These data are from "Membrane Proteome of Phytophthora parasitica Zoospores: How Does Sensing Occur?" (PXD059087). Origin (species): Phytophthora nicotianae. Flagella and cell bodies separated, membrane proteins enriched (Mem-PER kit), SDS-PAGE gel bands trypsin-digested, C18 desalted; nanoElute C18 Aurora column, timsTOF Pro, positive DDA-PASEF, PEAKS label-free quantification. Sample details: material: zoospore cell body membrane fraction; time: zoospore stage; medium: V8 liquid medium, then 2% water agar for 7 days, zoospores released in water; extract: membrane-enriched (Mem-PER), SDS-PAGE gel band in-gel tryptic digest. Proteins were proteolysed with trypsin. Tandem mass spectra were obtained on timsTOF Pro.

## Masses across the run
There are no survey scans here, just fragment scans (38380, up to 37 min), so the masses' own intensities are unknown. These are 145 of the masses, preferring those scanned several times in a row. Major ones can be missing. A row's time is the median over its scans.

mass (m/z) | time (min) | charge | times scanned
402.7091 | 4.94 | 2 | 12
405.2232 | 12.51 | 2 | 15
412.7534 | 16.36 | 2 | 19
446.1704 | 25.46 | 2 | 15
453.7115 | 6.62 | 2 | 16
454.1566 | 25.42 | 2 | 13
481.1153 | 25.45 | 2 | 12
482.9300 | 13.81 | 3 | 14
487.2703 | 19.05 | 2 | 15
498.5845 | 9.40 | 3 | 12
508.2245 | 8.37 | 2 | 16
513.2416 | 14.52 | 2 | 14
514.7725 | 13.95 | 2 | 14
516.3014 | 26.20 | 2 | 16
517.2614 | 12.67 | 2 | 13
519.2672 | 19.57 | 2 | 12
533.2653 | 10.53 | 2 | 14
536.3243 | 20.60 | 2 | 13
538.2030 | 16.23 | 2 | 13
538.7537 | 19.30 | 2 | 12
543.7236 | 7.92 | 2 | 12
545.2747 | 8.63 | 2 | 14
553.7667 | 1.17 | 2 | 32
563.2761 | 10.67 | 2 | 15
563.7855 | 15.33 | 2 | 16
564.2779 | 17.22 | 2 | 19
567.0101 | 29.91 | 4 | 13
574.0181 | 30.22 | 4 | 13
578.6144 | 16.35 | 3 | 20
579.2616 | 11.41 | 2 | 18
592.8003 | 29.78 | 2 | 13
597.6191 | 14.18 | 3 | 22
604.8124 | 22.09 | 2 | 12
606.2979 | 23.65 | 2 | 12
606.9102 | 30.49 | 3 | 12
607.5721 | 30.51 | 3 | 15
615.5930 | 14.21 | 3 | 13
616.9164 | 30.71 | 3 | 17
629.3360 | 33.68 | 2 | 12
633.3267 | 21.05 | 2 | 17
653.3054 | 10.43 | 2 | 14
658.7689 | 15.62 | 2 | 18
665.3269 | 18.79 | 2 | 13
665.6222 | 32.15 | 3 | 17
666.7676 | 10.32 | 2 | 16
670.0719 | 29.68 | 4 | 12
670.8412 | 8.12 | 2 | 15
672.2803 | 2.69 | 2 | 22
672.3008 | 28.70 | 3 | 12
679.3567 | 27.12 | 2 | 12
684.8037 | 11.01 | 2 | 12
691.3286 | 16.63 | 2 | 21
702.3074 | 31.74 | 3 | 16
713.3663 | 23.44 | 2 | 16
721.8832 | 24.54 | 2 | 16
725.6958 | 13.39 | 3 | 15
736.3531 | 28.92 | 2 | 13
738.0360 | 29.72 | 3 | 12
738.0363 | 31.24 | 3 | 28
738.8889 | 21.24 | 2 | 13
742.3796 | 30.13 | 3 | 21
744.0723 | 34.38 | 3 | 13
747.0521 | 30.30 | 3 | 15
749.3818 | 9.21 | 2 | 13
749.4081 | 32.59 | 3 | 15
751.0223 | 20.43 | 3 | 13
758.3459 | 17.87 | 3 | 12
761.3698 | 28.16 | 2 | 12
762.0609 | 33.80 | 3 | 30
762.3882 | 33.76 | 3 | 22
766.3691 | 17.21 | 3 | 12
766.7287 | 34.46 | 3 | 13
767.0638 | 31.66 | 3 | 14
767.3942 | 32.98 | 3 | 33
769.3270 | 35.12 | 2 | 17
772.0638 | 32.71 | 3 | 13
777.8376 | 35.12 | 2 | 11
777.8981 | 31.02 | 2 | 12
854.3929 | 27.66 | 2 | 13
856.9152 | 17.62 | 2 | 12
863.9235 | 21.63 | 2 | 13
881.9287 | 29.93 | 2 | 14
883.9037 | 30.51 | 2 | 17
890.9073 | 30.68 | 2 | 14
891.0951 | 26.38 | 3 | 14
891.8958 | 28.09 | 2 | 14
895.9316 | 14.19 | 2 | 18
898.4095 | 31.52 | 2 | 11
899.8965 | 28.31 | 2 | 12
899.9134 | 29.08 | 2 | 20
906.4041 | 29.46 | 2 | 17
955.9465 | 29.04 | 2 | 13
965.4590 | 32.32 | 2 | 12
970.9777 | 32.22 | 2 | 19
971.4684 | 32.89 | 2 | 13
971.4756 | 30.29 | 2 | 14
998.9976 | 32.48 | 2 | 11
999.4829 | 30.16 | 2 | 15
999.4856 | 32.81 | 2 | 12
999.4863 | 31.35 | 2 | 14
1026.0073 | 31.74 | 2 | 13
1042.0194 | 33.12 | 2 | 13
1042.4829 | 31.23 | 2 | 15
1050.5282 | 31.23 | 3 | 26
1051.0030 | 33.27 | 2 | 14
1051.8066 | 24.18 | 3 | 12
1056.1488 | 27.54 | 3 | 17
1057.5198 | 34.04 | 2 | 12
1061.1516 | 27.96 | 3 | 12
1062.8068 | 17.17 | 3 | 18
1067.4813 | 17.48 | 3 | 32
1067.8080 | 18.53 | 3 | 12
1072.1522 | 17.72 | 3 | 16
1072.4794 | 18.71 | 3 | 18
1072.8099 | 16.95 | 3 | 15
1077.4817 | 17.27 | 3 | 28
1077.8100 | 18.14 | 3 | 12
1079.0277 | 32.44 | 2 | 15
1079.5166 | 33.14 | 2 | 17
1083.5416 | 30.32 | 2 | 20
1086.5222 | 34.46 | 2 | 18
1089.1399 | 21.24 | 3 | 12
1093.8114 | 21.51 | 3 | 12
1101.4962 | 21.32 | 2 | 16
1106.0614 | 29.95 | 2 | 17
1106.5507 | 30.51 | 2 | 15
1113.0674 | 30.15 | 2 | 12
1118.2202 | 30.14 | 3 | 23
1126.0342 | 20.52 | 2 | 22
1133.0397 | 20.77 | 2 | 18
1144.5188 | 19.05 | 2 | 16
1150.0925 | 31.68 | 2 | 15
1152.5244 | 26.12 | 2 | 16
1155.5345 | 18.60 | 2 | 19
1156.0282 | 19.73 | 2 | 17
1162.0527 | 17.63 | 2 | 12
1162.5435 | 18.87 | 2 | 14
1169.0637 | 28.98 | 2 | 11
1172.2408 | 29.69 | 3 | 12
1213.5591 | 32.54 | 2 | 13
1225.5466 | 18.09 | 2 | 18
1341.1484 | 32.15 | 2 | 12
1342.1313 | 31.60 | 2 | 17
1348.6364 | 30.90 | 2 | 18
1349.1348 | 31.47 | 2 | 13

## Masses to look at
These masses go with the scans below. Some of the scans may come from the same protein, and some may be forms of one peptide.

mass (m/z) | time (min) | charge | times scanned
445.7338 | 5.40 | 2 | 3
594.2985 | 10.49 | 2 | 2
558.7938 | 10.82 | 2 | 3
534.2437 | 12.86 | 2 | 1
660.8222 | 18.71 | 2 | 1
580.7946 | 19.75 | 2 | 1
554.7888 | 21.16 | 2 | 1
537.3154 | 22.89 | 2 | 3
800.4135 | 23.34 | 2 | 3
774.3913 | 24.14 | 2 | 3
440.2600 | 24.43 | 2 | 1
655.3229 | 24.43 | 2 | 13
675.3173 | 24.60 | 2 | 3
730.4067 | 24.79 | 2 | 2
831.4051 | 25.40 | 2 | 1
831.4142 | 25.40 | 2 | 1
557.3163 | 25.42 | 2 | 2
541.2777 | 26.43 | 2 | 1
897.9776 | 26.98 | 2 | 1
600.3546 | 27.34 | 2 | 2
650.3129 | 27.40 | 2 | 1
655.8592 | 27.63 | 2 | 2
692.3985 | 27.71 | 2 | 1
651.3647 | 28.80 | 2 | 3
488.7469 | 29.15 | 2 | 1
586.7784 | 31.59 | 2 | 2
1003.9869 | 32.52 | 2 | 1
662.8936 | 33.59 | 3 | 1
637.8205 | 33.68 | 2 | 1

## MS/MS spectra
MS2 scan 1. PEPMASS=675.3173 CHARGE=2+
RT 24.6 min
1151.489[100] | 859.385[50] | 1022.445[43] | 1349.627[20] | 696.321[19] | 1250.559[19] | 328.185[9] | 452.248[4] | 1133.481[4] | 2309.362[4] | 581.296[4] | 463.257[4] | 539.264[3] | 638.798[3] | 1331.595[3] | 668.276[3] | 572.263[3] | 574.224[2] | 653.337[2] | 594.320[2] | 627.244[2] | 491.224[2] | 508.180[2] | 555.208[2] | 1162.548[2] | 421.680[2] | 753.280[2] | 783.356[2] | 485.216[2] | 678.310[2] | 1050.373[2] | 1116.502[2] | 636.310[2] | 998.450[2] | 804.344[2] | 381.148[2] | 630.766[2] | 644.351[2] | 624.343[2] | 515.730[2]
Leading candidate: VVEYYDEFASK - 99%
From: Superoxide dismutase (MnSOD1a, Q4TUC7)
Interpreted peaks:
1151.489[100] y9 | 859.385[50] y7 | 1022.445[43] y8 | 1349.627[20] precursor | 696.321[19] y6 | 1250.559[19] y10 | 328.185[9] b3 | 452.248[4] y4 | 1133.481[4] y9-H2O | 2309.362[4] n/a | 581.296[4] y5 | 463.257[4] n/a | 539.264[3] n/a | 638.798[3] n/a | 1331.595[3] n/a | 668.276[3] n/a | 572.263[3] n/a | 574.224[2] n/a | 653.337[2] n/a | 594.320[2] n/a | 627.244[2] n/a | 491.224[2] n/a | 508.180[2] n/a | 555.208[2] internal YDEF | 1162.548[2] n/a | 421.680[2] y7-NH3++ | 753.280[2] n/a | 783.356[2] n/a | 485.216[2] n/a | 678.310[2] y6-H2O | 1050.373[2] n/a | 1116.502[2] b9 | 636.310[2] b5-H2O | 998.450[2] n/a | 804.344[2] n/a | 381.148[2] n/a | 630.766[2] n/a | 644.351[2] n/a | 624.343[2] n/a | 515.730[2] n/a

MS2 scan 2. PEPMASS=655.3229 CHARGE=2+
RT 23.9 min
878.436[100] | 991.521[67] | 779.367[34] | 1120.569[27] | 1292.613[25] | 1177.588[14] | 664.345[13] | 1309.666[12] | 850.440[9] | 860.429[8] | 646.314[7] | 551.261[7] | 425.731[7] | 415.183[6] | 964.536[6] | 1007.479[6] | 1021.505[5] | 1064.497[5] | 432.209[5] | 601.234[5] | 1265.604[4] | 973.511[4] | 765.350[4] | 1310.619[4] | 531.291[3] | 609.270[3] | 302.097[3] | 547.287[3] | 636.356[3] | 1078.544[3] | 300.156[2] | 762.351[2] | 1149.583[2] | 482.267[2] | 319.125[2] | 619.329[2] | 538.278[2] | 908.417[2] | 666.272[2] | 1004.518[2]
Leading candidate: [Acetyl]-FEEAFLENLR - 40% or anything else - 60%
From: DNA/RNA-binding protein KIN17 (AM587_10016211, A0A0W8B4R2), if the peptide is right
Interpreted peaks:
878.436[100] n/a | 991.521[67] y8 | 779.367[34] b6 | 1120.569[27] y9 | 1292.613[25] n/a | 1177.588[14] n/a | 664.345[13] n/a | 1309.666[12] n/a | 850.440[9] n/a | 860.429[8] n/a | 646.314[7] precursor-H2O++ | 551.261[7] n/a | 425.731[7] n/a | 415.183[6] n/a | 964.536[6] n/a | 1007.479[6] n/a | 1021.505[5] n/a | 1064.497[5] n/a | 432.209[5] n/a | 601.234[5] n/a | 1265.604[4] n/a | 973.511[4] y8-H2O | 765.350[4] n/a | 1310.619[4] n/a | 531.291[3] y4 | 609.270[3] n/a | 302.097[3] n/a | 547.287[3] n/a | 636.356[3] n/a | 1078.544[3] n/a | 300.156[2] n/a | 762.351[2] n/a | 1149.583[2] n/a | 482.267[2] n/a | 319.125[2] b2 | 619.329[2] n/a | 538.278[2] n/a | 908.417[2] b7 | 666.272[2] b5 | 1004.518[2] n/a

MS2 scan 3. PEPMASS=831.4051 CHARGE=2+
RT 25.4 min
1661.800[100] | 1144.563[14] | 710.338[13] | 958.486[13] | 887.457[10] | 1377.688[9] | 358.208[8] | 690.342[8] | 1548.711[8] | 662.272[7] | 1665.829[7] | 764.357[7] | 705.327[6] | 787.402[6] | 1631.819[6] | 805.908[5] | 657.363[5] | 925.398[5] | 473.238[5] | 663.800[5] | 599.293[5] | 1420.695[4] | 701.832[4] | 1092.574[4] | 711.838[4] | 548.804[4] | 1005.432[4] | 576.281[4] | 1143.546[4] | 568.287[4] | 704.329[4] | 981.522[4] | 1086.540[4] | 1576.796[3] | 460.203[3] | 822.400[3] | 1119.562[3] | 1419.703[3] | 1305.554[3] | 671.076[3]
Leading candidate: IEFEGQATEIADPNK - 99%
From: Uncharacterized protein (AM588_10006240, A0A0W8DI62)
Interpreted peaks:
1661.800[100] precursor | 1144.563[14] n/a | 710.338[13] y13++ | 958.486[13] y9 | 887.457[10] y8 | 1377.688[9] n/a | 358.208[8] y3 | 690.342[8] n/a | 1548.711[8] y14 | 662.272[7] n/a | 1665.829[7] n/a | 764.357[7] n/a | 705.327[6] n/a | 787.402[6] n/a | 1631.819[6] n/a | 805.908[5] n/a | 657.363[5] y6 | 925.398[5] n/a | 473.238[5] y4 | 663.800[5] n/a | 599.293[5] n/a | 1420.695[4] y13 13C | 701.832[4] y13-NH3++ | 1092.574[4] n/a | 711.838[4] n/a | 548.804[4] n/a | 1005.432[4] n/a | 576.281[4] n/a | 1143.546[4] y11 | 568.287[4] n/a | 704.329[4] b6 | 981.522[4] n/a | 1086.540[4] y10 | 1576.796[3] n/a | 460.203[3] n/a | 822.400[3] precursor-H2O++ | 1119.562[3] n/a | 1419.703[3] y13 | 1305.554[3] n/a | 671.076[3] n/a

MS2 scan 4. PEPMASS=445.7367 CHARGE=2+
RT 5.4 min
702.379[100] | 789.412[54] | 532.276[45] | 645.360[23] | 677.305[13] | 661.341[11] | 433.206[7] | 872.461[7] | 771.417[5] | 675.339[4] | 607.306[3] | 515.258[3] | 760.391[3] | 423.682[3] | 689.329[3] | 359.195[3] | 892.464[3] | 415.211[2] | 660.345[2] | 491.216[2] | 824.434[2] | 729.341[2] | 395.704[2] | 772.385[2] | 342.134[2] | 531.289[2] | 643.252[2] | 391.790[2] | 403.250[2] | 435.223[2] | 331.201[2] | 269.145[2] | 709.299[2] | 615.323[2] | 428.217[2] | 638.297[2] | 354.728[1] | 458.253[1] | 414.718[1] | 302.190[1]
Leading candidate: TSGIVEER - 95%
From: G-protein alpha subunit 1 (AM587_10017707, A0A0W8AZ82)
Interpreted peaks:
702.379[100] y6 | 789.412[54] y7 | 532.276[45] y4 | 645.360[23] y5 | 677.305[13] n/a | 661.341[11] n/a | 433.206[7] y3 | 872.461[7] n/a | 771.417[5] n/a | 675.339[4] n/a | 607.306[3] n/a | 515.258[3] n/a | 760.391[3] n/a | 423.682[3] n/a | 689.329[3] n/a | 359.195[3] b4 | 892.464[3] n/a | 415.211[2] n/a | 660.345[2] n/a | 491.216[2] n/a | 824.434[2] n/a | 729.341[2] n/a | 395.704[2] n/a | 772.385[2] y7-NH3 | 342.134[2] n/a | 531.289[2] n/a | 643.252[2] n/a | 391.790[2] n/a | 403.250[2] n/a | 435.223[2] n/a | 331.201[2] a4 | 269.145[2] n/a | 709.299[2] n/a | 615.323[2] n/a | 428.217[2] n/a | 638.297[2] n/a | 354.728[1] n/a | 458.253[1] n/a | 414.718[1] n/a | 302.190[1] n/a

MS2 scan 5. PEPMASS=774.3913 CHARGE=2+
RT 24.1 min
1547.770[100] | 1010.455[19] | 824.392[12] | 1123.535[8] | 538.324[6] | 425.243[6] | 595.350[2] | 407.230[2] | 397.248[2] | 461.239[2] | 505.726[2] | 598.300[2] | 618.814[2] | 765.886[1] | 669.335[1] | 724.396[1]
Leading candidate: not identified

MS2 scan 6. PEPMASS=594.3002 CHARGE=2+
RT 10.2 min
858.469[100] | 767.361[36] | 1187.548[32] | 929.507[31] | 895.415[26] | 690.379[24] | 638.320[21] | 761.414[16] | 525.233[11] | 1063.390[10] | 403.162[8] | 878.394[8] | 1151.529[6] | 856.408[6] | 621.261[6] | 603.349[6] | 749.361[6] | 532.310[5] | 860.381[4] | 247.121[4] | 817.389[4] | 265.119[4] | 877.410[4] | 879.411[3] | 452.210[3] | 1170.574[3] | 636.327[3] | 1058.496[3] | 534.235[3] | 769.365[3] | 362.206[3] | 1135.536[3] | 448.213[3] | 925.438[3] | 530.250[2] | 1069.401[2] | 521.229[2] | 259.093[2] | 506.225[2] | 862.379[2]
Leading candidate: EEAPASAVAGASK - 99%
From: 3-isopropylmalate dehydratase large subunit (AM587_10004207, W2FT40)
Interpreted peaks:
858.469[100] y10 | 767.361[36] n/a | 1187.548[32] n/a | 929.507[31] y11 | 895.415[26] n/a | 690.379[24] y8 | 638.320[21] n/a | 761.414[16] y9 | 525.233[11] n/a | 1063.390[10] n/a | 403.162[8] n/a | 878.394[8] n/a | 1151.529[6] n/a | 856.408[6] n/a | 621.261[6] n/a | 603.349[6] y7 | 749.361[6] n/a | 532.310[5] y6 | 860.381[4] n/a | 247.121[4] n/a | 817.389[4] n/a | 265.119[4] n/a | 877.410[4] n/a | 879.411[3] n/a | 452.210[3] n/a | 1170.574[3] n/a | 636.327[3] n/a | 1058.496[3] n/a | 534.235[3] n/a | 769.365[3] n/a | 362.206[3] y4 | 1135.536[3] n/a | 448.213[3] n/a | 925.438[3] n/a | 530.250[2] n/a | 1069.401[2] n/a | 521.229[2] n/a | 259.093[2] b2 | 506.225[2] n/a | 862.379[2] n/a

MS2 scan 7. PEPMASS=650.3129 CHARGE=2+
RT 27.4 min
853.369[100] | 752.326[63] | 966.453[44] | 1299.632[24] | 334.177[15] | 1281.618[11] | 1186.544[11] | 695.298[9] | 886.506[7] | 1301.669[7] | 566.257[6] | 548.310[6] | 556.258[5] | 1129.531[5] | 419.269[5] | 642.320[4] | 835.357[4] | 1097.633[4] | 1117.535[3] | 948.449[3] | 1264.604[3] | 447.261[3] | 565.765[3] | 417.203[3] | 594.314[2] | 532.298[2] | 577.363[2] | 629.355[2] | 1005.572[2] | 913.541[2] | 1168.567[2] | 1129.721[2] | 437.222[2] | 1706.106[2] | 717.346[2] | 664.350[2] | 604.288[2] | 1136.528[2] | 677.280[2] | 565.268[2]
Leading candidate: LGYLTGEEFDR - 99%
From: fumarate hydratase (L914_11787, W2IPS7)
Interpreted peaks:
853.369[100] y7 | 752.326[63] y6 | 966.453[44] y8 | 1299.632[24] precursor | 334.177[15] b3 | 1281.618[11] n/a | 1186.544[11] y10 | 695.298[9] y5 | 886.506[7] n/a | 1301.669[7] n/a | 566.257[6] y4 | 548.310[6] b5 | 556.258[5] y9-H2O++ | 1129.531[5] y9 | 419.269[5] a4 | 642.320[4] n/a | 835.357[4] y7-H2O | 1097.633[4] n/a | 1117.535[3] n/a | 948.449[3] y8-H2O | 1264.604[3] n/a | 447.261[3] b4 | 565.765[3] n/a | 417.203[3] n/a | 594.314[2] n/a | 532.298[2] n/a | 577.363[2] n/a | 629.355[2] n/a | 1005.572[2] n/a | 913.541[2] n/a | 1168.567[2] n/a | 1129.721[2] n/a | 437.222[2] y3 | 1706.106[2] n/a | 717.346[2] n/a | 664.350[2] n/a | 604.288[2] n/a | 1136.528[2] n/a | 677.280[2] y5-H2O | 565.268[2] y9++

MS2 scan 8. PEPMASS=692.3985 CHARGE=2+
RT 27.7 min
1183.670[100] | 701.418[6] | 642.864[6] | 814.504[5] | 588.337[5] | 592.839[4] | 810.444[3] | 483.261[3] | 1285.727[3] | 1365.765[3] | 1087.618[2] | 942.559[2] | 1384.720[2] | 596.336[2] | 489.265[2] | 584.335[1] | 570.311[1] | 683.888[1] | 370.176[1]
Leading candidate: VTPGSQIIVDNLK - 99%
From: 3-isopropylmalate dehydratase large subunit (AM587_10004207, W2FT40)
Interpreted peaks:
1183.670[100] y11 | 701.418[6] y6 | 642.864[6] y12++ | 814.504[5] y7 | 588.337[5] y5 | 592.839[4] n/a | 810.444[3] n/a | 483.261[3] n/a | 1285.727[3] n/a | 1365.765[3] n/a | 1087.618[2] n/a | 942.559[2] y8 | 1384.720[2] n/a | 596.336[2] n/a | 489.265[2] y4 | 584.335[1] n/a | 570.311[1] n/a | 683.888[1] precursor-NH3++ | 370.176[1] n/a

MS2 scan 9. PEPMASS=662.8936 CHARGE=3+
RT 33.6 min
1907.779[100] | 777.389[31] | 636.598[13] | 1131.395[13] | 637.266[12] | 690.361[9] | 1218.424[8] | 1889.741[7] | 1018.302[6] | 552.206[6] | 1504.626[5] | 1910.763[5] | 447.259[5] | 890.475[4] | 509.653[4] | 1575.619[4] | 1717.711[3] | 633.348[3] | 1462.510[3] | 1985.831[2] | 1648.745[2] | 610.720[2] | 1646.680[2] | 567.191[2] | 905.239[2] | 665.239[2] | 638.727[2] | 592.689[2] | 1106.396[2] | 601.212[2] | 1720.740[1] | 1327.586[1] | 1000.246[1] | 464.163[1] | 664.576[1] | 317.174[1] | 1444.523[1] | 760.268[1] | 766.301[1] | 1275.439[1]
Leading candidate: no confident match

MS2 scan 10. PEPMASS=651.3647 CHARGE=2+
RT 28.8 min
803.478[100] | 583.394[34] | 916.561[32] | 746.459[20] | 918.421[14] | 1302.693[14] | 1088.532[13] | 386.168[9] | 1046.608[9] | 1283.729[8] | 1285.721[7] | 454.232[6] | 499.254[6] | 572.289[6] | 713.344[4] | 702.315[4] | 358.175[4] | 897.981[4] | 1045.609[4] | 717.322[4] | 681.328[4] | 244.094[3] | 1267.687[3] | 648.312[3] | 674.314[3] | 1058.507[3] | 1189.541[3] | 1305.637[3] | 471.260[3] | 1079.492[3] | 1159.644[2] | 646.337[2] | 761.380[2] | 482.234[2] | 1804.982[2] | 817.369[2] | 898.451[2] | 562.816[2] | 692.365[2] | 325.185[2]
Leading candidate: AANEIGYPVLVR - 99%
From: Uncharacterized protein (AM588_10006240, A0A0W8DI62)
Interpreted peaks:
803.478[100] y7 | 583.394[34] y5 | 916.561[32] y8 | 746.459[20] y6 | 918.421[14] n/a | 1302.693[14] n/a | 1088.532[13] n/a | 386.168[9] b4 | 1046.608[9] n/a | 1283.729[8] n/a | 1285.721[7] n/a | 454.232[6] n/a | 499.254[6] b5 | 572.289[6] n/a | 713.344[4] n/a | 702.315[4] b7-NH3 | 358.175[4] a4 | 897.981[4] n/a | 1045.609[4] y9 | 717.322[4] n/a | 681.328[4] n/a | 244.094[3] internal NE | 1267.687[3] n/a | 648.312[3] n/a | 674.314[3] n/a | 1058.507[3] n/a | 1189.541[3] n/a | 1305.637[3] n/a | 471.260[3] a5 | 1079.492[3] n/a | 1159.644[2] y10 | 646.337[2] n/a | 761.380[2] n/a | 482.234[2] n/a | 1804.982[2] n/a | 817.369[2] n/a | 898.451[2] n/a | 562.816[2] n/a | 692.365[2] n/a | 325.185[2] n/a

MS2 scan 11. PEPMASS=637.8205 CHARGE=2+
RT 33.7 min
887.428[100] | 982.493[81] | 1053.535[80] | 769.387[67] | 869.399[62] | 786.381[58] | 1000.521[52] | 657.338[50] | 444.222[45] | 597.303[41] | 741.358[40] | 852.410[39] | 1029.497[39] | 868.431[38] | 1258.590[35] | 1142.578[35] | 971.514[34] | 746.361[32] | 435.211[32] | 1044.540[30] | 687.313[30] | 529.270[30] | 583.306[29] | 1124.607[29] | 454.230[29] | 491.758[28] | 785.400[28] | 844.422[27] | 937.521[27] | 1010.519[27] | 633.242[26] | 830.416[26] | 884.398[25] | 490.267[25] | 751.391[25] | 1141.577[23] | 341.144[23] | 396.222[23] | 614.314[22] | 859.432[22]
Leading candidate: no confident match

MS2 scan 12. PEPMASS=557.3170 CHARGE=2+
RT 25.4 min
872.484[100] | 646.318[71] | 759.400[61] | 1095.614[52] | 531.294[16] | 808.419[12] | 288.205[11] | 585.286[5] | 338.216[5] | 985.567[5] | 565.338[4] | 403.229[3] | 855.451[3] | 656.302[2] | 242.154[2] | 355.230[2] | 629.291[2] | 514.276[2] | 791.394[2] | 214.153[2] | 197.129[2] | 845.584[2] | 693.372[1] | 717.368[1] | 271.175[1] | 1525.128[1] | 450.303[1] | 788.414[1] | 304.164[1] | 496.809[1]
Leading candidate: QILIDQDLR - 99%
From: Uncharacterized protein (AM588_10006240, A0A0W8DI62)
Interpreted peaks:
872.484[100] y7 | 646.318[71] y5 | 759.400[61] y6 | 1095.614[52] n/a | 531.294[16] y4 | 808.419[12] b7-H2O | 288.205[11] y2 | 585.286[5] n/a | 338.216[5] n/a | 985.567[5] y8 | 565.338[4] b5-H2O | 403.229[3] y3 | 855.451[3] y7-NH3 | 656.302[2] n/a | 242.154[2] b2 | 355.230[2] b3 | 629.291[2] y5-NH3 | 514.276[2] n/a | 791.394[2] n/a | 214.153[2] a2 | 197.129[2] n/a | 845.584[2] n/a | 693.372[1] n/a | 717.368[1] n/a | 271.175[1] y2-NH3 | 1525.128[1] n/a | 450.303[1] b4-H2O | 788.414[1] n/a | 304.164[1] n/a | 496.809[1] n/a

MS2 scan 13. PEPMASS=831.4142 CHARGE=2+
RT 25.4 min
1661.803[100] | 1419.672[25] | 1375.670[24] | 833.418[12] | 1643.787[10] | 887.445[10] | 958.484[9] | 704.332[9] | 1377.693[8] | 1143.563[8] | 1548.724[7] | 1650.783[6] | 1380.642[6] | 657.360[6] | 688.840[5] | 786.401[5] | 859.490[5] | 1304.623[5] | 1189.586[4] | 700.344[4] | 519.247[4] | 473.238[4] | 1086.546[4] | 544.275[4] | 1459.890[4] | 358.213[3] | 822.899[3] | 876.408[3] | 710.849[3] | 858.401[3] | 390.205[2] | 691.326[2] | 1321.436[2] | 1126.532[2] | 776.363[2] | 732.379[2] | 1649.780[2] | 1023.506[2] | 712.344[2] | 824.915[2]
Same precursor as scan 3 and at about the same time. The peaks in common include scan 3's y4, y6, y8, y9, y10, y11, y13 and y14.
Leading candidate: IEFEGQATEIADPNK - 90%
From: Uncharacterized protein (AM588_10006240, A0A0W8DI62)
Interpreted peaks:
1661.803[100] precursor | 1419.672[25] y13 | 1375.670[24] n/a | 833.418[12] n/a | 1643.787[10] n/a | 887.445[10] y8 | 958.484[9] y9 | 704.332[9] b6 | 1377.693[8] n/a | 1143.563[8] y11 | 1548.724[7] y14 | 1650.783[6] n/a | 1380.642[6] n/a | 657.360[6] y6 | 688.840[5] n/a | 786.401[5] y7 | 859.490[5] n/a | 1304.623[5] b12 | 1189.586[4] b11 | 700.344[4] n/a | 519.247[4] b4 | 473.238[4] y4 | 1086.546[4] y10 | 544.275[4] y5 | 1459.890[4] n/a | 358.213[3] y3 | 822.899[3] precursor-NH3++ | 876.408[3] b8 | 710.849[3] n/a | 858.401[3] b8-H2O | 390.205[2] b3 | 691.326[2] n/a | 1321.436[2] n/a | 1126.532[2] y11-NH3 | 776.363[2] n/a | 732.379[2] n/a | 1649.780[2] n/a | 1023.506[2] n/a | 712.344[2] n/a | 824.915[2] n/a

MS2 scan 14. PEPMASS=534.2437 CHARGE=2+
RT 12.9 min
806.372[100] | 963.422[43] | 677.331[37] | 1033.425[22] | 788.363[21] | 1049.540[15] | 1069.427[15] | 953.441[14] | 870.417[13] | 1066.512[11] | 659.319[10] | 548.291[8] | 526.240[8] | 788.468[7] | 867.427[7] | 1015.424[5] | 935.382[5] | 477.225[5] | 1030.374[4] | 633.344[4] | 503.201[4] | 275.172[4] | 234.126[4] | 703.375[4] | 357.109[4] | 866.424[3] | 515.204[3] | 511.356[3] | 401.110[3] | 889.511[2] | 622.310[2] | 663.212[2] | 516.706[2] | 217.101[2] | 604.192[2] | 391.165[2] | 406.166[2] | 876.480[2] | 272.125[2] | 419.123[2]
Leading candidate: NFEEC[Carbamidomethyl]IQK - 95%
From: Uncharacterized protein (AM588_10006240, A0A0W8DI62)
Interpreted peaks:
806.372[100] y6 | 963.422[43] n/a | 677.331[37] y5 | 1033.425[22] n/a | 788.363[21] y6-H2O | 1049.540[15] n/a | 1069.427[15] n/a | 953.441[14] y7 | 870.417[13] n/a | 1066.512[11] n/a | 659.319[10] y5-H2O | 548.291[8] y4 | 526.240[8] n/a | 788.468[7] n/a | 867.427[7] n/a | 1015.424[5] n/a | 935.382[5] n/a | 477.225[5] y7++ | 1030.374[4] n/a | 633.344[4] n/a | 503.201[4] n/a | 275.172[4] y2 | 234.126[4] a2 | 703.375[4] n/a | 357.109[4] n/a | 866.424[3] n/a | 515.204[3] n/a | 511.356[3] n/a | 401.110[3] n/a | 889.511[2] n/a | 622.310[2] n/a | 663.212[2] b5-NH3 | 516.706[2] n/a | 217.101[2] n/a | 604.192[2] n/a | 391.165[2] b3 | 406.166[2] n/a | 876.480[2] n/a | 272.125[2] n/a | 419.123[2] internal EEC[Carbamidomethyl]

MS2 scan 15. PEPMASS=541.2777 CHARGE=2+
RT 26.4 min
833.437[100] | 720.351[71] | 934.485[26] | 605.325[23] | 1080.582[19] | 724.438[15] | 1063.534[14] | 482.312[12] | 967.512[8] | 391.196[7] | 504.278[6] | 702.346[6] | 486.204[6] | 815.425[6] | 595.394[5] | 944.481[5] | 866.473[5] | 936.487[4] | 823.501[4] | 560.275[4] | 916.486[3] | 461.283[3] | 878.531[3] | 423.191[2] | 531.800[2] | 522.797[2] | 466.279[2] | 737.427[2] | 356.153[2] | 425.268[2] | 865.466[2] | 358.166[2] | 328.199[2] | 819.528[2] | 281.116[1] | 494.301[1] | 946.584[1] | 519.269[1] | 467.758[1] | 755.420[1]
Leading candidate: FTLDTLSER - 99%
From: Uncharacterized protein (AM588_10006240, A0A0W8DI62)
Interpreted peaks:
833.437[100] y7 | 720.351[71] y6 | 934.485[26] y8 | 605.325[23] y5 | 1080.582[19] n/a | 724.438[15] n/a | 1063.534[14] n/a | 482.312[12] n/a | 967.512[8] n/a | 391.196[7] y3 | 504.278[6] y4 | 702.346[6] y6-H2O | 486.204[6] n/a | 815.425[6] y7-H2O | 595.394[5] n/a | 944.481[5] n/a | 866.473[5] n/a | 936.487[4] n/a | 823.501[4] n/a | 560.275[4] b5-H2O | 916.486[3] n/a | 461.283[3] n/a | 878.531[3] n/a | 423.191[2] n/a | 531.800[2] n/a | 522.797[2] n/a | 466.279[2] n/a | 737.427[2] n/a | 356.153[2] n/a | 425.268[2] n/a | 865.466[2] n/a | 358.166[2] n/a | 328.199[2] n/a | 819.528[2] n/a | 281.116[1] n/a | 494.301[1] n/a | 946.584[1] n/a | 519.269[1] n/a | 467.758[1] n/a | 755.420[1] n/a
Looks chimeric with: C[Carbamidomethyl]PVEIPPIR [z=2] - 482.312 = y4, 486.204 = b4, 595.394 = y5, 724.438 = y6, 823.501 = y7

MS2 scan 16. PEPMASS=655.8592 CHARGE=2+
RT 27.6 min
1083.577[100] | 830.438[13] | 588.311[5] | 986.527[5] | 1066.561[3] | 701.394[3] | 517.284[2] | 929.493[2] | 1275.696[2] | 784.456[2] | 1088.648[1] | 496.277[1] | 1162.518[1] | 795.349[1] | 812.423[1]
Leading candidate: NIPGVELANVER - 99%
From: 60S ribosomal protein L4-1 (AM587_10014939, W2ML05)
Interpreted peaks:
1083.577[100] y10 | 830.438[13] y7 | 588.311[5] y5 | 986.527[5] y9 | 1066.561[3] y10-NH3 | 701.394[3] y6 | 517.284[2] n/a | 929.493[2] n/a | 1275.696[2] n/a | 784.456[2] n/a | 1088.648[1] n/a | 496.277[1] internal PGVEL | 1162.518[1] n/a | 795.349[1] n/a | 812.423[1] y7-H2O

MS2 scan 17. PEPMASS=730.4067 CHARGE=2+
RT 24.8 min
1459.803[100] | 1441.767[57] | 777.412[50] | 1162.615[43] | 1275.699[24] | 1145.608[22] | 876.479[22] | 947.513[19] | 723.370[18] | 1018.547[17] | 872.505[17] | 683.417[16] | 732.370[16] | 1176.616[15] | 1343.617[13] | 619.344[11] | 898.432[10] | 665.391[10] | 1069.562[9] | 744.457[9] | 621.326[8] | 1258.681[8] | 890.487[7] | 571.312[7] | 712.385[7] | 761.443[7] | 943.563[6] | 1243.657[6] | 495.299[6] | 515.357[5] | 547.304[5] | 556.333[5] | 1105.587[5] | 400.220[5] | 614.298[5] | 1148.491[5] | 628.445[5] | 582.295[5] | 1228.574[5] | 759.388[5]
Leading candidate: LALGGTAVGTGLNTSK - 90%
From: fumarate hydratase (L914_11787, W2IPS7)
Interpreted peaks:
1459.803[100] n/a | 1441.767[57] n/a | 777.412[50] y8 | 1162.615[43] y13 | 1275.699[24] y14 | 1145.608[22] n/a | 876.479[22] y9 | 947.513[19] y10 | 723.370[18] n/a | 1018.547[17] n/a | 872.505[17] n/a | 683.417[16] b8 | 732.370[16] n/a | 1176.616[15] n/a | 1343.617[13] n/a | 619.344[11] y6 | 898.432[10] n/a | 665.391[10] b8-H2O | 1069.562[9] n/a | 744.457[9] n/a | 621.326[8] n/a | 1258.681[8] y14-NH3 | 890.487[7] n/a | 571.312[7] n/a | 712.385[7] n/a | 761.443[7] n/a | 943.563[6] n/a | 1243.657[6] n/a | 495.299[6] b6-H2O | 515.357[5] n/a | 547.304[5] n/a | 556.333[5] n/a | 1105.587[5] y12 | 400.220[5] n/a | 614.298[5] n/a | 1148.491[5] n/a | 628.445[5] n/a | 582.295[5] n/a | 1228.574[5] n/a | 759.388[5] y8-H2O

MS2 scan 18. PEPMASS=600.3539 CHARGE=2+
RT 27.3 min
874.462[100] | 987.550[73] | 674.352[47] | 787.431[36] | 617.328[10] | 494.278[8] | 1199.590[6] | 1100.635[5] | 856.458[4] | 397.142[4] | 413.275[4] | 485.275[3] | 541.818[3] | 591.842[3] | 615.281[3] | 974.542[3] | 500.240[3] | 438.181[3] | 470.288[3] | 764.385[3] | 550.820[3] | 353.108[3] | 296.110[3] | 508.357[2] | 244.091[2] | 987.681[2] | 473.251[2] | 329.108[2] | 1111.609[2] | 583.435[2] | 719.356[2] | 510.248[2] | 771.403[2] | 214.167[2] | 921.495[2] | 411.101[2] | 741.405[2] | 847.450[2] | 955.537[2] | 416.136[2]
Leading candidate: VLISIGNQDIK - 99%
From: Uncharacterized protein (AM588_10006240, A0A0W8DI62)
Interpreted peaks:
874.462[100] y8 | 987.550[73] y9 | 674.352[47] y6 | 787.431[36] y7 | 617.328[10] y5 | 494.278[8] y9++ | 1199.590[6] n/a | 1100.635[5] y10 | 856.458[4] y8-H2O | 397.142[4] n/a | 413.275[4] b4 | 485.275[3] y4-H2O | 541.818[3] y10-H2O++ | 591.842[3] precursor-NH3++ | 615.281[3] n/a | 974.542[3] n/a | 500.240[3] n/a | 438.181[3] n/a | 470.288[3] n/a | 764.385[3] n/a | 550.820[3] y10++ | 353.108[3] n/a | 296.110[3] n/a | 508.357[2] b5-H2O | 244.091[2] internal QD | 987.681[2] n/a | 473.251[2] n/a | 329.108[2] n/a | 1111.609[2] n/a | 583.435[2] n/a | 719.356[2] n/a | 510.248[2] n/a | 771.403[2] n/a | 214.167[2] n/a | 921.495[2] n/a | 411.101[2] n/a | 741.405[2] n/a | 847.450[2] n/a | 955.537[2] n/a | 416.136[2] n/a

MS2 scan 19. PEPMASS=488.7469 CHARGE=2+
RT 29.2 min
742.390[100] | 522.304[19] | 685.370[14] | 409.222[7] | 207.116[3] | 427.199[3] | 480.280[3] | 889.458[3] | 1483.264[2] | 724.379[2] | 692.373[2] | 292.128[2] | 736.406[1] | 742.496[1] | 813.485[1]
Leading candidate: SFGYIFSR - 99%
From: 3-isopropylmalate dehydratase large subunit (AM587_10004207, W2FT40)
Interpreted peaks:
742.390[100] y6 | 522.304[19] y4 | 685.370[14] y5 | 409.222[7] y3 | 207.116[3] a2 | 427.199[3] n/a | 480.280[3] n/a | 889.458[3] y7 | 1483.264[2] n/a | 724.379[2] y6-H2O | 692.373[2] n/a | 292.128[2] b3 | 736.406[1] n/a | 742.496[1] n/a | 813.485[1] n/a

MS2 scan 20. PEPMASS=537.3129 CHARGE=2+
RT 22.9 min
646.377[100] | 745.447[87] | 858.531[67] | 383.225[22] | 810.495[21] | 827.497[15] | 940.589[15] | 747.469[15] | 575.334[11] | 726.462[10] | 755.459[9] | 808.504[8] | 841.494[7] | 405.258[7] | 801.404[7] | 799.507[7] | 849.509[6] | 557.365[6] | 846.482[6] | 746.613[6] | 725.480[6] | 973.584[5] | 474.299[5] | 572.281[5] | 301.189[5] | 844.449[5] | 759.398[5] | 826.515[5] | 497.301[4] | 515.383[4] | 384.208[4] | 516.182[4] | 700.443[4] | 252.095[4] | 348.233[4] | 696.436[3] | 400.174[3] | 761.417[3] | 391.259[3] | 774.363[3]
Leading candidate: TNLVAEVTVK - 70% or anything else - 30%
From: Uncharacterized protein (AM588_10006240, A0A0W8DI62), if the peptide is right
Interpreted peaks:
646.377[100] y6 | 745.447[87] y7 | 858.531[67] y8 | 383.225[22] n/a | 810.495[21] n/a | 827.497[15] n/a | 940.589[15] n/a | 747.469[15] n/a | 575.334[11] y5 | 726.462[10] n/a | 755.459[9] n/a | 808.504[8] n/a | 841.494[7] y8-NH3 | 405.258[7] n/a | 801.404[7] n/a | 799.507[7] n/a | 849.509[6] n/a | 557.365[6] n/a | 846.482[6] n/a | 746.613[6] n/a | 725.480[6] n/a | 973.584[5] n/a | 474.299[5] n/a | 572.281[5] n/a | 301.189[5] a3 | 844.449[5] n/a | 759.398[5] n/a | 826.515[5] n/a | 497.301[4] n/a | 515.383[4] n/a | 384.208[4] n/a | 516.182[4] n/a | 700.443[4] n/a | 252.095[4] n/a | 348.233[4] n/a | 696.436[3] n/a | 400.174[3] n/a | 761.417[3] n/a | 391.259[3] n/a | 774.363[3] n/a

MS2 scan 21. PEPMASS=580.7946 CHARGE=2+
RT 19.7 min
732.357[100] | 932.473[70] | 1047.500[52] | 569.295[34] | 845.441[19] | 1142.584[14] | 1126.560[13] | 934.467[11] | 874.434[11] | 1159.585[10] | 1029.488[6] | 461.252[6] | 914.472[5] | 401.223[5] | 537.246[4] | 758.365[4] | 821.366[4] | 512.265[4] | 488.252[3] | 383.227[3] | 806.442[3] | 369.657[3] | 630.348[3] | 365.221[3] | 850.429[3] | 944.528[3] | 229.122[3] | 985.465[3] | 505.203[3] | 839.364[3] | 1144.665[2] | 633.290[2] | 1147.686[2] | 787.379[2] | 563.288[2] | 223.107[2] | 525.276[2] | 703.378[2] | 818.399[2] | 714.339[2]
Leading candidate: LDSLYGTYTK - 99%
From: 60S ribosomal protein L4-1 (AM587_10014939, W2ML05)
Interpreted peaks:
732.357[100] y6 | 932.473[70] y8 | 1047.500[52] y9 | 569.295[34] y5 | 845.441[19] y7 | 1142.584[14] n/a | 1126.560[13] n/a | 934.467[11] n/a | 874.434[11] n/a | 1159.585[10] n/a | 1029.488[6] y9-H2O | 461.252[6] n/a | 914.472[5] n/a | 401.223[5] n/a | 537.246[4] n/a | 758.365[4] n/a | 821.366[4] n/a | 512.265[4] n/a | 488.252[3] n/a | 383.227[3] n/a | 806.442[3] n/a | 369.657[3] n/a | 630.348[3] n/a | 365.221[3] n/a | 850.429[3] n/a | 944.528[3] n/a | 229.122[3] n/a | 985.465[3] n/a | 505.203[3] n/a | 839.364[3] n/a | 1144.665[2] n/a | 633.290[2] n/a | 1147.686[2] n/a | 787.379[2] n/a | 563.288[2] n/a | 223.107[2] n/a | 525.276[2] n/a | 703.378[2] n/a | 818.399[2] n/a | 714.339[2] n/a

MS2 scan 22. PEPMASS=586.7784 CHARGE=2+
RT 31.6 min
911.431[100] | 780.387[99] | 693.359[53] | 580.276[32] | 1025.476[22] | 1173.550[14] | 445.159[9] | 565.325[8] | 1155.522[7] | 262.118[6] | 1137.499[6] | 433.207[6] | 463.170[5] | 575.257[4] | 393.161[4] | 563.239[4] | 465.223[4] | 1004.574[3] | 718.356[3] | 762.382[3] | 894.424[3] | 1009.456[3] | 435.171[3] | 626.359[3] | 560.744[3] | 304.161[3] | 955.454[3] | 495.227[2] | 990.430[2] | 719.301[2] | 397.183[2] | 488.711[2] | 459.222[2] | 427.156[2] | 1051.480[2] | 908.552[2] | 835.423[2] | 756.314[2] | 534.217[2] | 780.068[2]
Leading candidate: FNMSLFEER - 99%
From: 3-isopropylmalate dehydratase large subunit (AM587_10004207, W2FT40)
Interpreted peaks:
911.431[100] y7 | 780.387[99] y6 | 693.359[53] y5 | 580.276[32] y4 | 1025.476[22] y8 | 1173.550[14] n/a | 445.159[9] n/a | 565.325[8] n/a | 1155.522[7] n/a | 262.118[6] b2 | 1137.499[6] n/a | 433.207[6] y3 | 463.170[5] b4-NH3 | 575.257[4] b5-H2O | 393.161[4] b3 | 563.239[4] y4-NH3 | 465.223[4] n/a | 1004.574[3] n/a | 718.356[3] n/a | 762.382[3] y6-H2O | 894.424[3] n/a | 1009.456[3] n/a | 435.171[3] n/a | 626.359[3] n/a | 560.744[3] n/a | 304.161[3] y2 | 955.454[3] n/a | 495.227[2] n/a | 990.430[2] n/a | 719.301[2] n/a | 397.183[2] n/a | 488.711[2] n/a | 459.222[2] n/a | 427.156[2] n/a | 1051.480[2] n/a | 908.552[2] n/a | 835.423[2] n/a | 756.314[2] n/a | 534.217[2] n/a | 780.068[2] n/a

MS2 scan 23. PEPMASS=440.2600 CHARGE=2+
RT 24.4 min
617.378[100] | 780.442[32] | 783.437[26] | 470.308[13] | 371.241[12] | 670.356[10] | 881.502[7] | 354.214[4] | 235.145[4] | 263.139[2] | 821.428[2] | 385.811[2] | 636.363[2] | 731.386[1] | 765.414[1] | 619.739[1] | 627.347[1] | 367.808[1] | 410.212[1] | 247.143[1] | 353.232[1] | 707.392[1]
Leading candidate: VYFVPVR - 99%
From: Uncharacterized protein (AM588_10006240, A0A0W8DI62)
Interpreted peaks:
617.378[100] y5 | 780.442[32] y6 | 783.437[26] n/a | 470.308[13] y4 | 371.241[12] y3 | 670.356[10] n/a | 881.502[7] n/a | 354.214[4] y3-NH3 | 235.145[4] a2 | 263.139[2] b2 | 821.428[2] n/a | 385.811[2] n/a | 636.363[2] n/a | 731.386[1] n/a | 765.414[1] n/a | 619.739[1] n/a | 627.347[1] n/a | 367.808[1] n/a | 410.212[1] b3 | 247.143[1] internal FV | 353.232[1] y3-H2O | 707.392[1] n/a

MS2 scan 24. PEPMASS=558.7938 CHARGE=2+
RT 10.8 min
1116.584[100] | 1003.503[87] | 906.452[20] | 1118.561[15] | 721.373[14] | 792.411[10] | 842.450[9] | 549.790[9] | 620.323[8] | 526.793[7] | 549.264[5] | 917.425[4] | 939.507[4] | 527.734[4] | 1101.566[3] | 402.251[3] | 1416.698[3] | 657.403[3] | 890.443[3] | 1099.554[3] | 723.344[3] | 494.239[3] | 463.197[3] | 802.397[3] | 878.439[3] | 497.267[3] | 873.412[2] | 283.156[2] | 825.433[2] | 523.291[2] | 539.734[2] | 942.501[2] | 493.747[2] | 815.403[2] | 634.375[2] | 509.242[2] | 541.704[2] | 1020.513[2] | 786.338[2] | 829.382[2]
Leading candidate: LPNATAM[Oxidation]QVR - 99%
From: Uncharacterized protein (AM588_10006240, A0A0W8DI62)
Interpreted peaks:
1116.584[100] precursor | 1003.503[87] y9 | 906.452[20] y8 | 1118.561[15] n/a | 721.373[14] y6 | 792.411[10] y7 | 842.450[9] y8-CH4SO | 549.790[9] precursor-H2O++ | 620.323[8] y5 | 526.793[7] n/a | 549.264[5] n/a | 917.425[4] n/a | 939.507[4] y9-CH4SO | 527.734[4] n/a | 1101.566[3] n/a | 402.251[3] y3 | 1416.698[3] n/a | 657.403[3] n/a | 890.443[3] n/a | 1099.554[3] n/a | 723.344[3] n/a | 494.239[3] n/a | 463.197[3] n/a | 802.397[3] n/a | 878.439[3] n/a | 497.267[3] b5 | 873.412[2] n/a | 283.156[2] n/a | 825.433[2] n/a | 523.291[2] n/a | 539.734[2] n/a | 942.501[2] n/a | 493.747[2] y9-NH3++ | 815.403[2] n/a | 634.375[2] n/a | 509.242[2] n/a | 541.704[2] n/a | 1020.513[2] n/a | 786.338[2] n/a | 829.382[2] n/a

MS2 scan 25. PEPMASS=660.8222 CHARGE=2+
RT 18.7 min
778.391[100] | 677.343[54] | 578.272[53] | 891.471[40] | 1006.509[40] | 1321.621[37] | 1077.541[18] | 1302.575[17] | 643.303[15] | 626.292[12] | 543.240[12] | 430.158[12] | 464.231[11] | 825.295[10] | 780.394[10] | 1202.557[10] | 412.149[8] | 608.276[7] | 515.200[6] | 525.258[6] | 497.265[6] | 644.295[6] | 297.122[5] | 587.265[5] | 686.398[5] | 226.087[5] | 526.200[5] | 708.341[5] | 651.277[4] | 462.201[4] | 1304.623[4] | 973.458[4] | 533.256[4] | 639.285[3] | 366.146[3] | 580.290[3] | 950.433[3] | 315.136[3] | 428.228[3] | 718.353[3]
Leading candidate: ENADITVNMTGR - 90%
From: 3-isopropylmalate dehydratase large subunit (AM587_10004207, W2FT40)
Interpreted peaks:
778.391[100] y7 | 677.343[54] y6 | 578.272[53] y5 | 891.471[40] y8 | 1006.509[40] y9 | 1321.621[37] n/a | 1077.541[18] y10 | 1302.575[17] n/a | 643.303[15] n/a | 626.292[12] n/a | 543.240[12] b5 | 430.158[12] b4 | 464.231[11] y4 | 825.295[10] n/a | 780.394[10] n/a | 1202.557[10] n/a | 412.149[8] b4-H2O | 608.276[7] n/a | 515.200[6] n/a | 525.258[6] n/a | 497.265[6] n/a | 644.295[6] b6 | 297.122[5] b3-H2O | 587.265[5] n/a | 686.398[5] n/a | 226.087[5] n/a | 526.200[5] n/a | 708.341[5] n/a | 651.277[4] n/a | 462.201[4] n/a | 1304.623[4] n/a | 973.458[4] n/a | 533.256[4] n/a | 639.285[3] n/a | 366.146[3] n/a | 580.290[3] n/a | 950.433[3] n/a | 315.136[3] b3 | 428.228[3] n/a | 718.353[3] n/a

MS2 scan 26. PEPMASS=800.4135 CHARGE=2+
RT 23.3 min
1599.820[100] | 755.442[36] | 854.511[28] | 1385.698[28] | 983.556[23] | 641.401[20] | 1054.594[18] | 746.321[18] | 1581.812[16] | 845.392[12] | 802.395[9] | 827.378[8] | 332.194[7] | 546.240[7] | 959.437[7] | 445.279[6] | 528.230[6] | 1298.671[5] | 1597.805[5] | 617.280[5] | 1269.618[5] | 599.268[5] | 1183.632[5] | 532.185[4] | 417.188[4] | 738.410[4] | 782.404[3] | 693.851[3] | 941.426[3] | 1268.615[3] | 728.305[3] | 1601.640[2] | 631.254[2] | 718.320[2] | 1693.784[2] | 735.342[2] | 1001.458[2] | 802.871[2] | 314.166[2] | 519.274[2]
Leading candidate: TLSDEAEVNPVIGQK - 99%
From: G-protein alpha subunit 1 (AM587_10017707, A0A0W8AZ82)
Interpreted peaks:
1599.820[100] precursor | 755.442[36] y7 | 854.511[28] y8 | 1385.698[28] y13 | 983.556[23] y9 | 641.401[20] y6 | 1054.594[18] y10 | 746.321[18] b7 | 1581.812[16] n/a | 845.392[12] b8 | 802.395[9] n/a | 827.378[8] b8-H2O | 332.194[7] y3 | 546.240[7] b5 | 959.437[7] b9 | 445.279[6] y4 | 528.230[6] b5-H2O | 1298.671[5] y12 | 1597.805[5] n/a | 617.280[5] b6 | 1269.618[5] n/a | 599.268[5] b6-H2O | 1183.632[5] y11 | 532.185[4] n/a | 417.188[4] n/a | 738.410[4] y7-NH3 | 782.404[3] n/a | 693.851[3] n/a | 941.426[3] b9-H2O | 1268.615[3] n/a | 728.305[3] b7-H2O | 1601.640[2] n/a | 631.254[2] n/a | 718.320[2] n/a | 1693.784[2] n/a | 735.342[2] n/a | 1001.458[2] n/a | 802.871[2] n/a | 314.166[2] n/a | 519.274[2] n/a

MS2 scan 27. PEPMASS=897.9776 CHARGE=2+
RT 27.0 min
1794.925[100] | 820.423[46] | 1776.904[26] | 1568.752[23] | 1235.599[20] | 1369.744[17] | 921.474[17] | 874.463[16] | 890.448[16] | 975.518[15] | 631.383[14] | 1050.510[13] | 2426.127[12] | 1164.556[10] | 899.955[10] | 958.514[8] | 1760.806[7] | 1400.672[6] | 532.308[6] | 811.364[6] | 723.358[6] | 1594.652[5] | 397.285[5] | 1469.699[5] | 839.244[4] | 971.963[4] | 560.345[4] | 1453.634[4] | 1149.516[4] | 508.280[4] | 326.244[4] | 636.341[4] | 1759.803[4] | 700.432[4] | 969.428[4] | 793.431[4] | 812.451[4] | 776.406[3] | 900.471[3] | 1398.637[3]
Leading candidate: LIVAYANETPSQLM[Oxidation]TK - 99%
From: Cytochrome c1 (AM588_10007784, W2LCZ1)
Interpreted peaks:
1794.925[100] precursor | 820.423[46] y7 | 1776.904[26] n/a | 1568.752[23] y14 | 1235.599[20] y11 | 1369.744[17] n/a | 921.474[17] y8 | 874.463[16] b8 | 890.448[16] n/a | 975.518[15] b9 | 631.383[14] b6 | 1050.510[13] y9 | 2426.127[12] n/a | 1164.556[10] y10 | 899.955[10] n/a | 958.514[8] n/a | 1760.806[7] n/a | 1400.672[6] n/a | 532.308[6] n/a | 811.364[6] n/a | 723.358[6] y6 | 1594.652[5] n/a | 397.285[5] b4 | 1469.699[5] y13 | 839.244[4] n/a | 971.963[4] n/a | 560.345[4] b5 | 1453.634[4] n/a | 1149.516[4] n/a | 508.280[4] y4 | 326.244[4] b3 | 636.341[4] y5 | 1759.803[4] n/a | 700.432[4] n/a | 969.428[4] n/a | 793.431[4] n/a | 812.451[4] n/a | 776.406[3] n/a | 900.471[3] n/a | 1398.637[3] y12

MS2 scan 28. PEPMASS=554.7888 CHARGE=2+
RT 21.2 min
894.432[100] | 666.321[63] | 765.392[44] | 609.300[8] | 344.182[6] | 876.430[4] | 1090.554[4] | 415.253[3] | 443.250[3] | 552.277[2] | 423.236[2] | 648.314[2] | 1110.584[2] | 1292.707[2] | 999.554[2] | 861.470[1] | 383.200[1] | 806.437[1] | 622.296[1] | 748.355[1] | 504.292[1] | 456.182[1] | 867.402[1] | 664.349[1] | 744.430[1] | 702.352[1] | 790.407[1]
Leading candidate: TIEVGGETFR - 99%
From: 3-isopropylmalate dehydratase large subunit (AM587_10004207, W2FT40)
Interpreted peaks:
894.432[100] y8 | 666.321[63] y6 | 765.392[44] y7 | 609.300[8] y5 | 344.182[6] b3 | 876.430[4] y8-H2O | 1090.554[4] n/a | 415.253[3] a4 | 443.250[3] b4 | 552.277[2] y4 | 423.236[2] y3 | 648.314[2] y6-H2O | 1110.584[2] n/a | 1292.707[2] n/a | 999.554[2] n/a | 861.470[1] n/a | 383.200[1] y7++ | 806.437[1] n/a | 622.296[1] n/a | 748.355[1] n/a | 504.292[1] n/a | 456.182[1] n/a | 867.402[1] n/a | 664.349[1] n/a | 744.430[1] n/a | 702.352[1] n/a | 790.407[1] n/a

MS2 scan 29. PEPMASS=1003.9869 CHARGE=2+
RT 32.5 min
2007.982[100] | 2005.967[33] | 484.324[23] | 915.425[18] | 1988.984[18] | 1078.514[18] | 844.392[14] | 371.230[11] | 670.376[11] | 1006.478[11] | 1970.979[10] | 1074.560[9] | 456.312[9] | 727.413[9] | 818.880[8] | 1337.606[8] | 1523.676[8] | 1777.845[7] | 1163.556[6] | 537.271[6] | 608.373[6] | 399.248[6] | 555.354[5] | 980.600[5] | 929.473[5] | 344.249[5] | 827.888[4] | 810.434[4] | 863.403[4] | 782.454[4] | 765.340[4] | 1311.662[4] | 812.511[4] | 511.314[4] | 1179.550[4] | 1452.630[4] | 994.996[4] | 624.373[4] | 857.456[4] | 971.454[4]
Leading candidate: GTLVLADGTTYAGYSFGADK - 90%
From: Uncharacterized protein (AM588_10006240, A0A0W8DI62)
Interpreted peaks:
2007.982[100] n/a | 2005.967[33] n/a | 484.324[23] b5 | 915.425[18] y9 | 1988.984[18] n/a | 1078.514[18] n/a | 844.392[14] y8 | 371.230[11] b4 | 670.376[11] b7 | 1006.478[11] n/a | 1970.979[10] n/a | 1074.560[9] b11-H2O | 456.312[9] n/a | 727.413[9] b8 | 818.880[8] y16++ | 1337.606[8] y13 | 1523.676[8] y15 | 1777.845[7] n/a | 1163.556[6] n/a | 537.271[6] y5 | 608.373[6] n/a | 399.248[6] n/a | 555.354[5] b6 | 980.600[5] n/a | 929.473[5] n/a | 344.249[5] n/a | 827.888[4] n/a | 810.434[4] b9-H2O | 863.403[4] n/a | 782.454[4] n/a | 765.340[4] n/a | 1311.662[4] n/a | 812.511[4] n/a | 511.314[4] n/a | 1179.550[4] y11 | 1452.630[4] y14 | 994.996[4] precursor-H2O++ | 624.373[4] n/a | 857.456[4] n/a | 971.454[4] n/a

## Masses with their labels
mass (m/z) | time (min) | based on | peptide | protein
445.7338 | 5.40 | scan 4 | TSGIVEER | G-protein alpha subunit 1 (A0A0W8AZ82)
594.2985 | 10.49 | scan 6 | EEAPASAVAGASK | 3-isopropylmalate dehydratase large subunit (W2FT40)
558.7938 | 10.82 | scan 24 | LPNATAM[Oxidation]QVR | Uncharacterized protein (A0A0W8DI62)
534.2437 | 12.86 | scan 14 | NFEEC[Carbamidomethyl]IQK | Uncharacterized protein (A0A0W8DI62)
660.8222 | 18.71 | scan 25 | ENADITVNMTGR | 3-isopropylmalate dehydratase large subunit (W2FT40)
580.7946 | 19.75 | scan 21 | LDSLYGTYTK | 60S ribosomal protein L4-1 (W2ML05)
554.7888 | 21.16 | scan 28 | TIEVGGETFR | 3-isopropylmalate dehydratase large subunit (W2FT40)
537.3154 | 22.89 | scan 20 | TNLVAEVTVK (uncertain) | Uncharacterized protein (A0A0W8DI62), if the peptide is right
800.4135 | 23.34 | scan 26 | TLSDEAEVNPVIGQK | G-protein alpha subunit 1 (A0A0W8AZ82)
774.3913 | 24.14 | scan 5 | unlabelled | -
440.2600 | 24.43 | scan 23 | VYFVPVR | Uncharacterized protein (A0A0W8DI62)
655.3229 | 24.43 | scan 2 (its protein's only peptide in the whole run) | [Acetyl]-FEEAFLENLR (only a guess) | DNA/RNA-binding protein KIN17 (A0A0W8B4R2), if the peptide is right (rests on one peptide)
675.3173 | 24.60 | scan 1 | VVEYYDEFASK | MnSOD1a
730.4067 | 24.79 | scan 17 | LALGGTAVGTGLNTSK | fumarate hydratase (W2IPS7)
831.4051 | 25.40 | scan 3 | IEFEGQATEIADPNK | Uncharacterized protein (A0A0W8DI62)
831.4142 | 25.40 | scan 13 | IEFEGQATEIADPNK | Uncharacterized protein (A0A0W8DI62)
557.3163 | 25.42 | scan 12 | QILIDQDLR | Uncharacterized protein (A0A0W8DI62)
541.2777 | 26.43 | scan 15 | FTLDTLSER | Uncharacterized protein (A0A0W8DI62)
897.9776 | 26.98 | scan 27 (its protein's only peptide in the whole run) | LIVAYANETPSQLM[Oxidation]TK | Cytochrome c1 (W2LCZ1) (rests on one peptide)
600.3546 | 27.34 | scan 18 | VLISIGNQDIK | Uncharacterized protein (A0A0W8DI62)
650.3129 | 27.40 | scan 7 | LGYLTGEEFDR | fumarate hydratase (W2IPS7)
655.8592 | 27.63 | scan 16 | NIPGVELANVER | 60S ribosomal protein L4-1 (W2ML05)
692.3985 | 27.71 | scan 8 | VTPGSQIIVDNLK | 3-isopropylmalate dehydratase large subunit (W2FT40)
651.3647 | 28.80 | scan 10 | AANEIGYPVLVR | Uncharacterized protein (A0A0W8DI62)
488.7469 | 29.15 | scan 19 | SFGYIFSR | 3-isopropylmalate dehydratase large subunit (W2FT40)
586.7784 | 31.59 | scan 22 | FNMSLFEER | 3-isopropylmalate dehydratase large subunit (W2FT40)
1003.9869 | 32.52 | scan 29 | GTLVLADGTTYAGYSFGADK | Uncharacterized protein (A0A0W8DI62)
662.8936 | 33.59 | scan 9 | unlabelled | -
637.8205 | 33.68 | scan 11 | unlabelled | -

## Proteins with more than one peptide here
- Scans 3, 10, 12, 13, 14, 15, 18, 23, 24 and 29: 9 peptides of Uncharacterized protein (AM588_10006240, A0A0W8DI62). These scans cover residues 104-123, 241-255, 536-542, 630-641, 679-687, 864-871, 952-960, 979-988 and 1416-1426 of its 1567 residues. Scan 20 may belong here too.
- Scans 4 and 26: 2 peptides of G-protein alpha subunit 1 (AM587_10017707, A0A0W8AZ82). These scans cover residues 111-125 and 180-187 of its 355 residues.
- Scans 6, 8, 19, 22, 25 and 28: 6 peptides of 3-isopropylmalate dehydratase large subunit (AM587_10004207, W2FT40). These scans cover residues 351-363, 581-588, 611-641 and 684-696 of its 700 residues.
- Scans 7 and 17: 2 peptides of fumarate hydratase (L914_11787, W2IPS7). These scans cover residues 292-307 and 509-519 of its 530 residues.
- Scans 16 and 21: 2 peptides of 60S ribosomal protein L4-1 (AM587_10014939, W2ML05). These scans cover residues 228-239 and 265-274 of its 387 residues.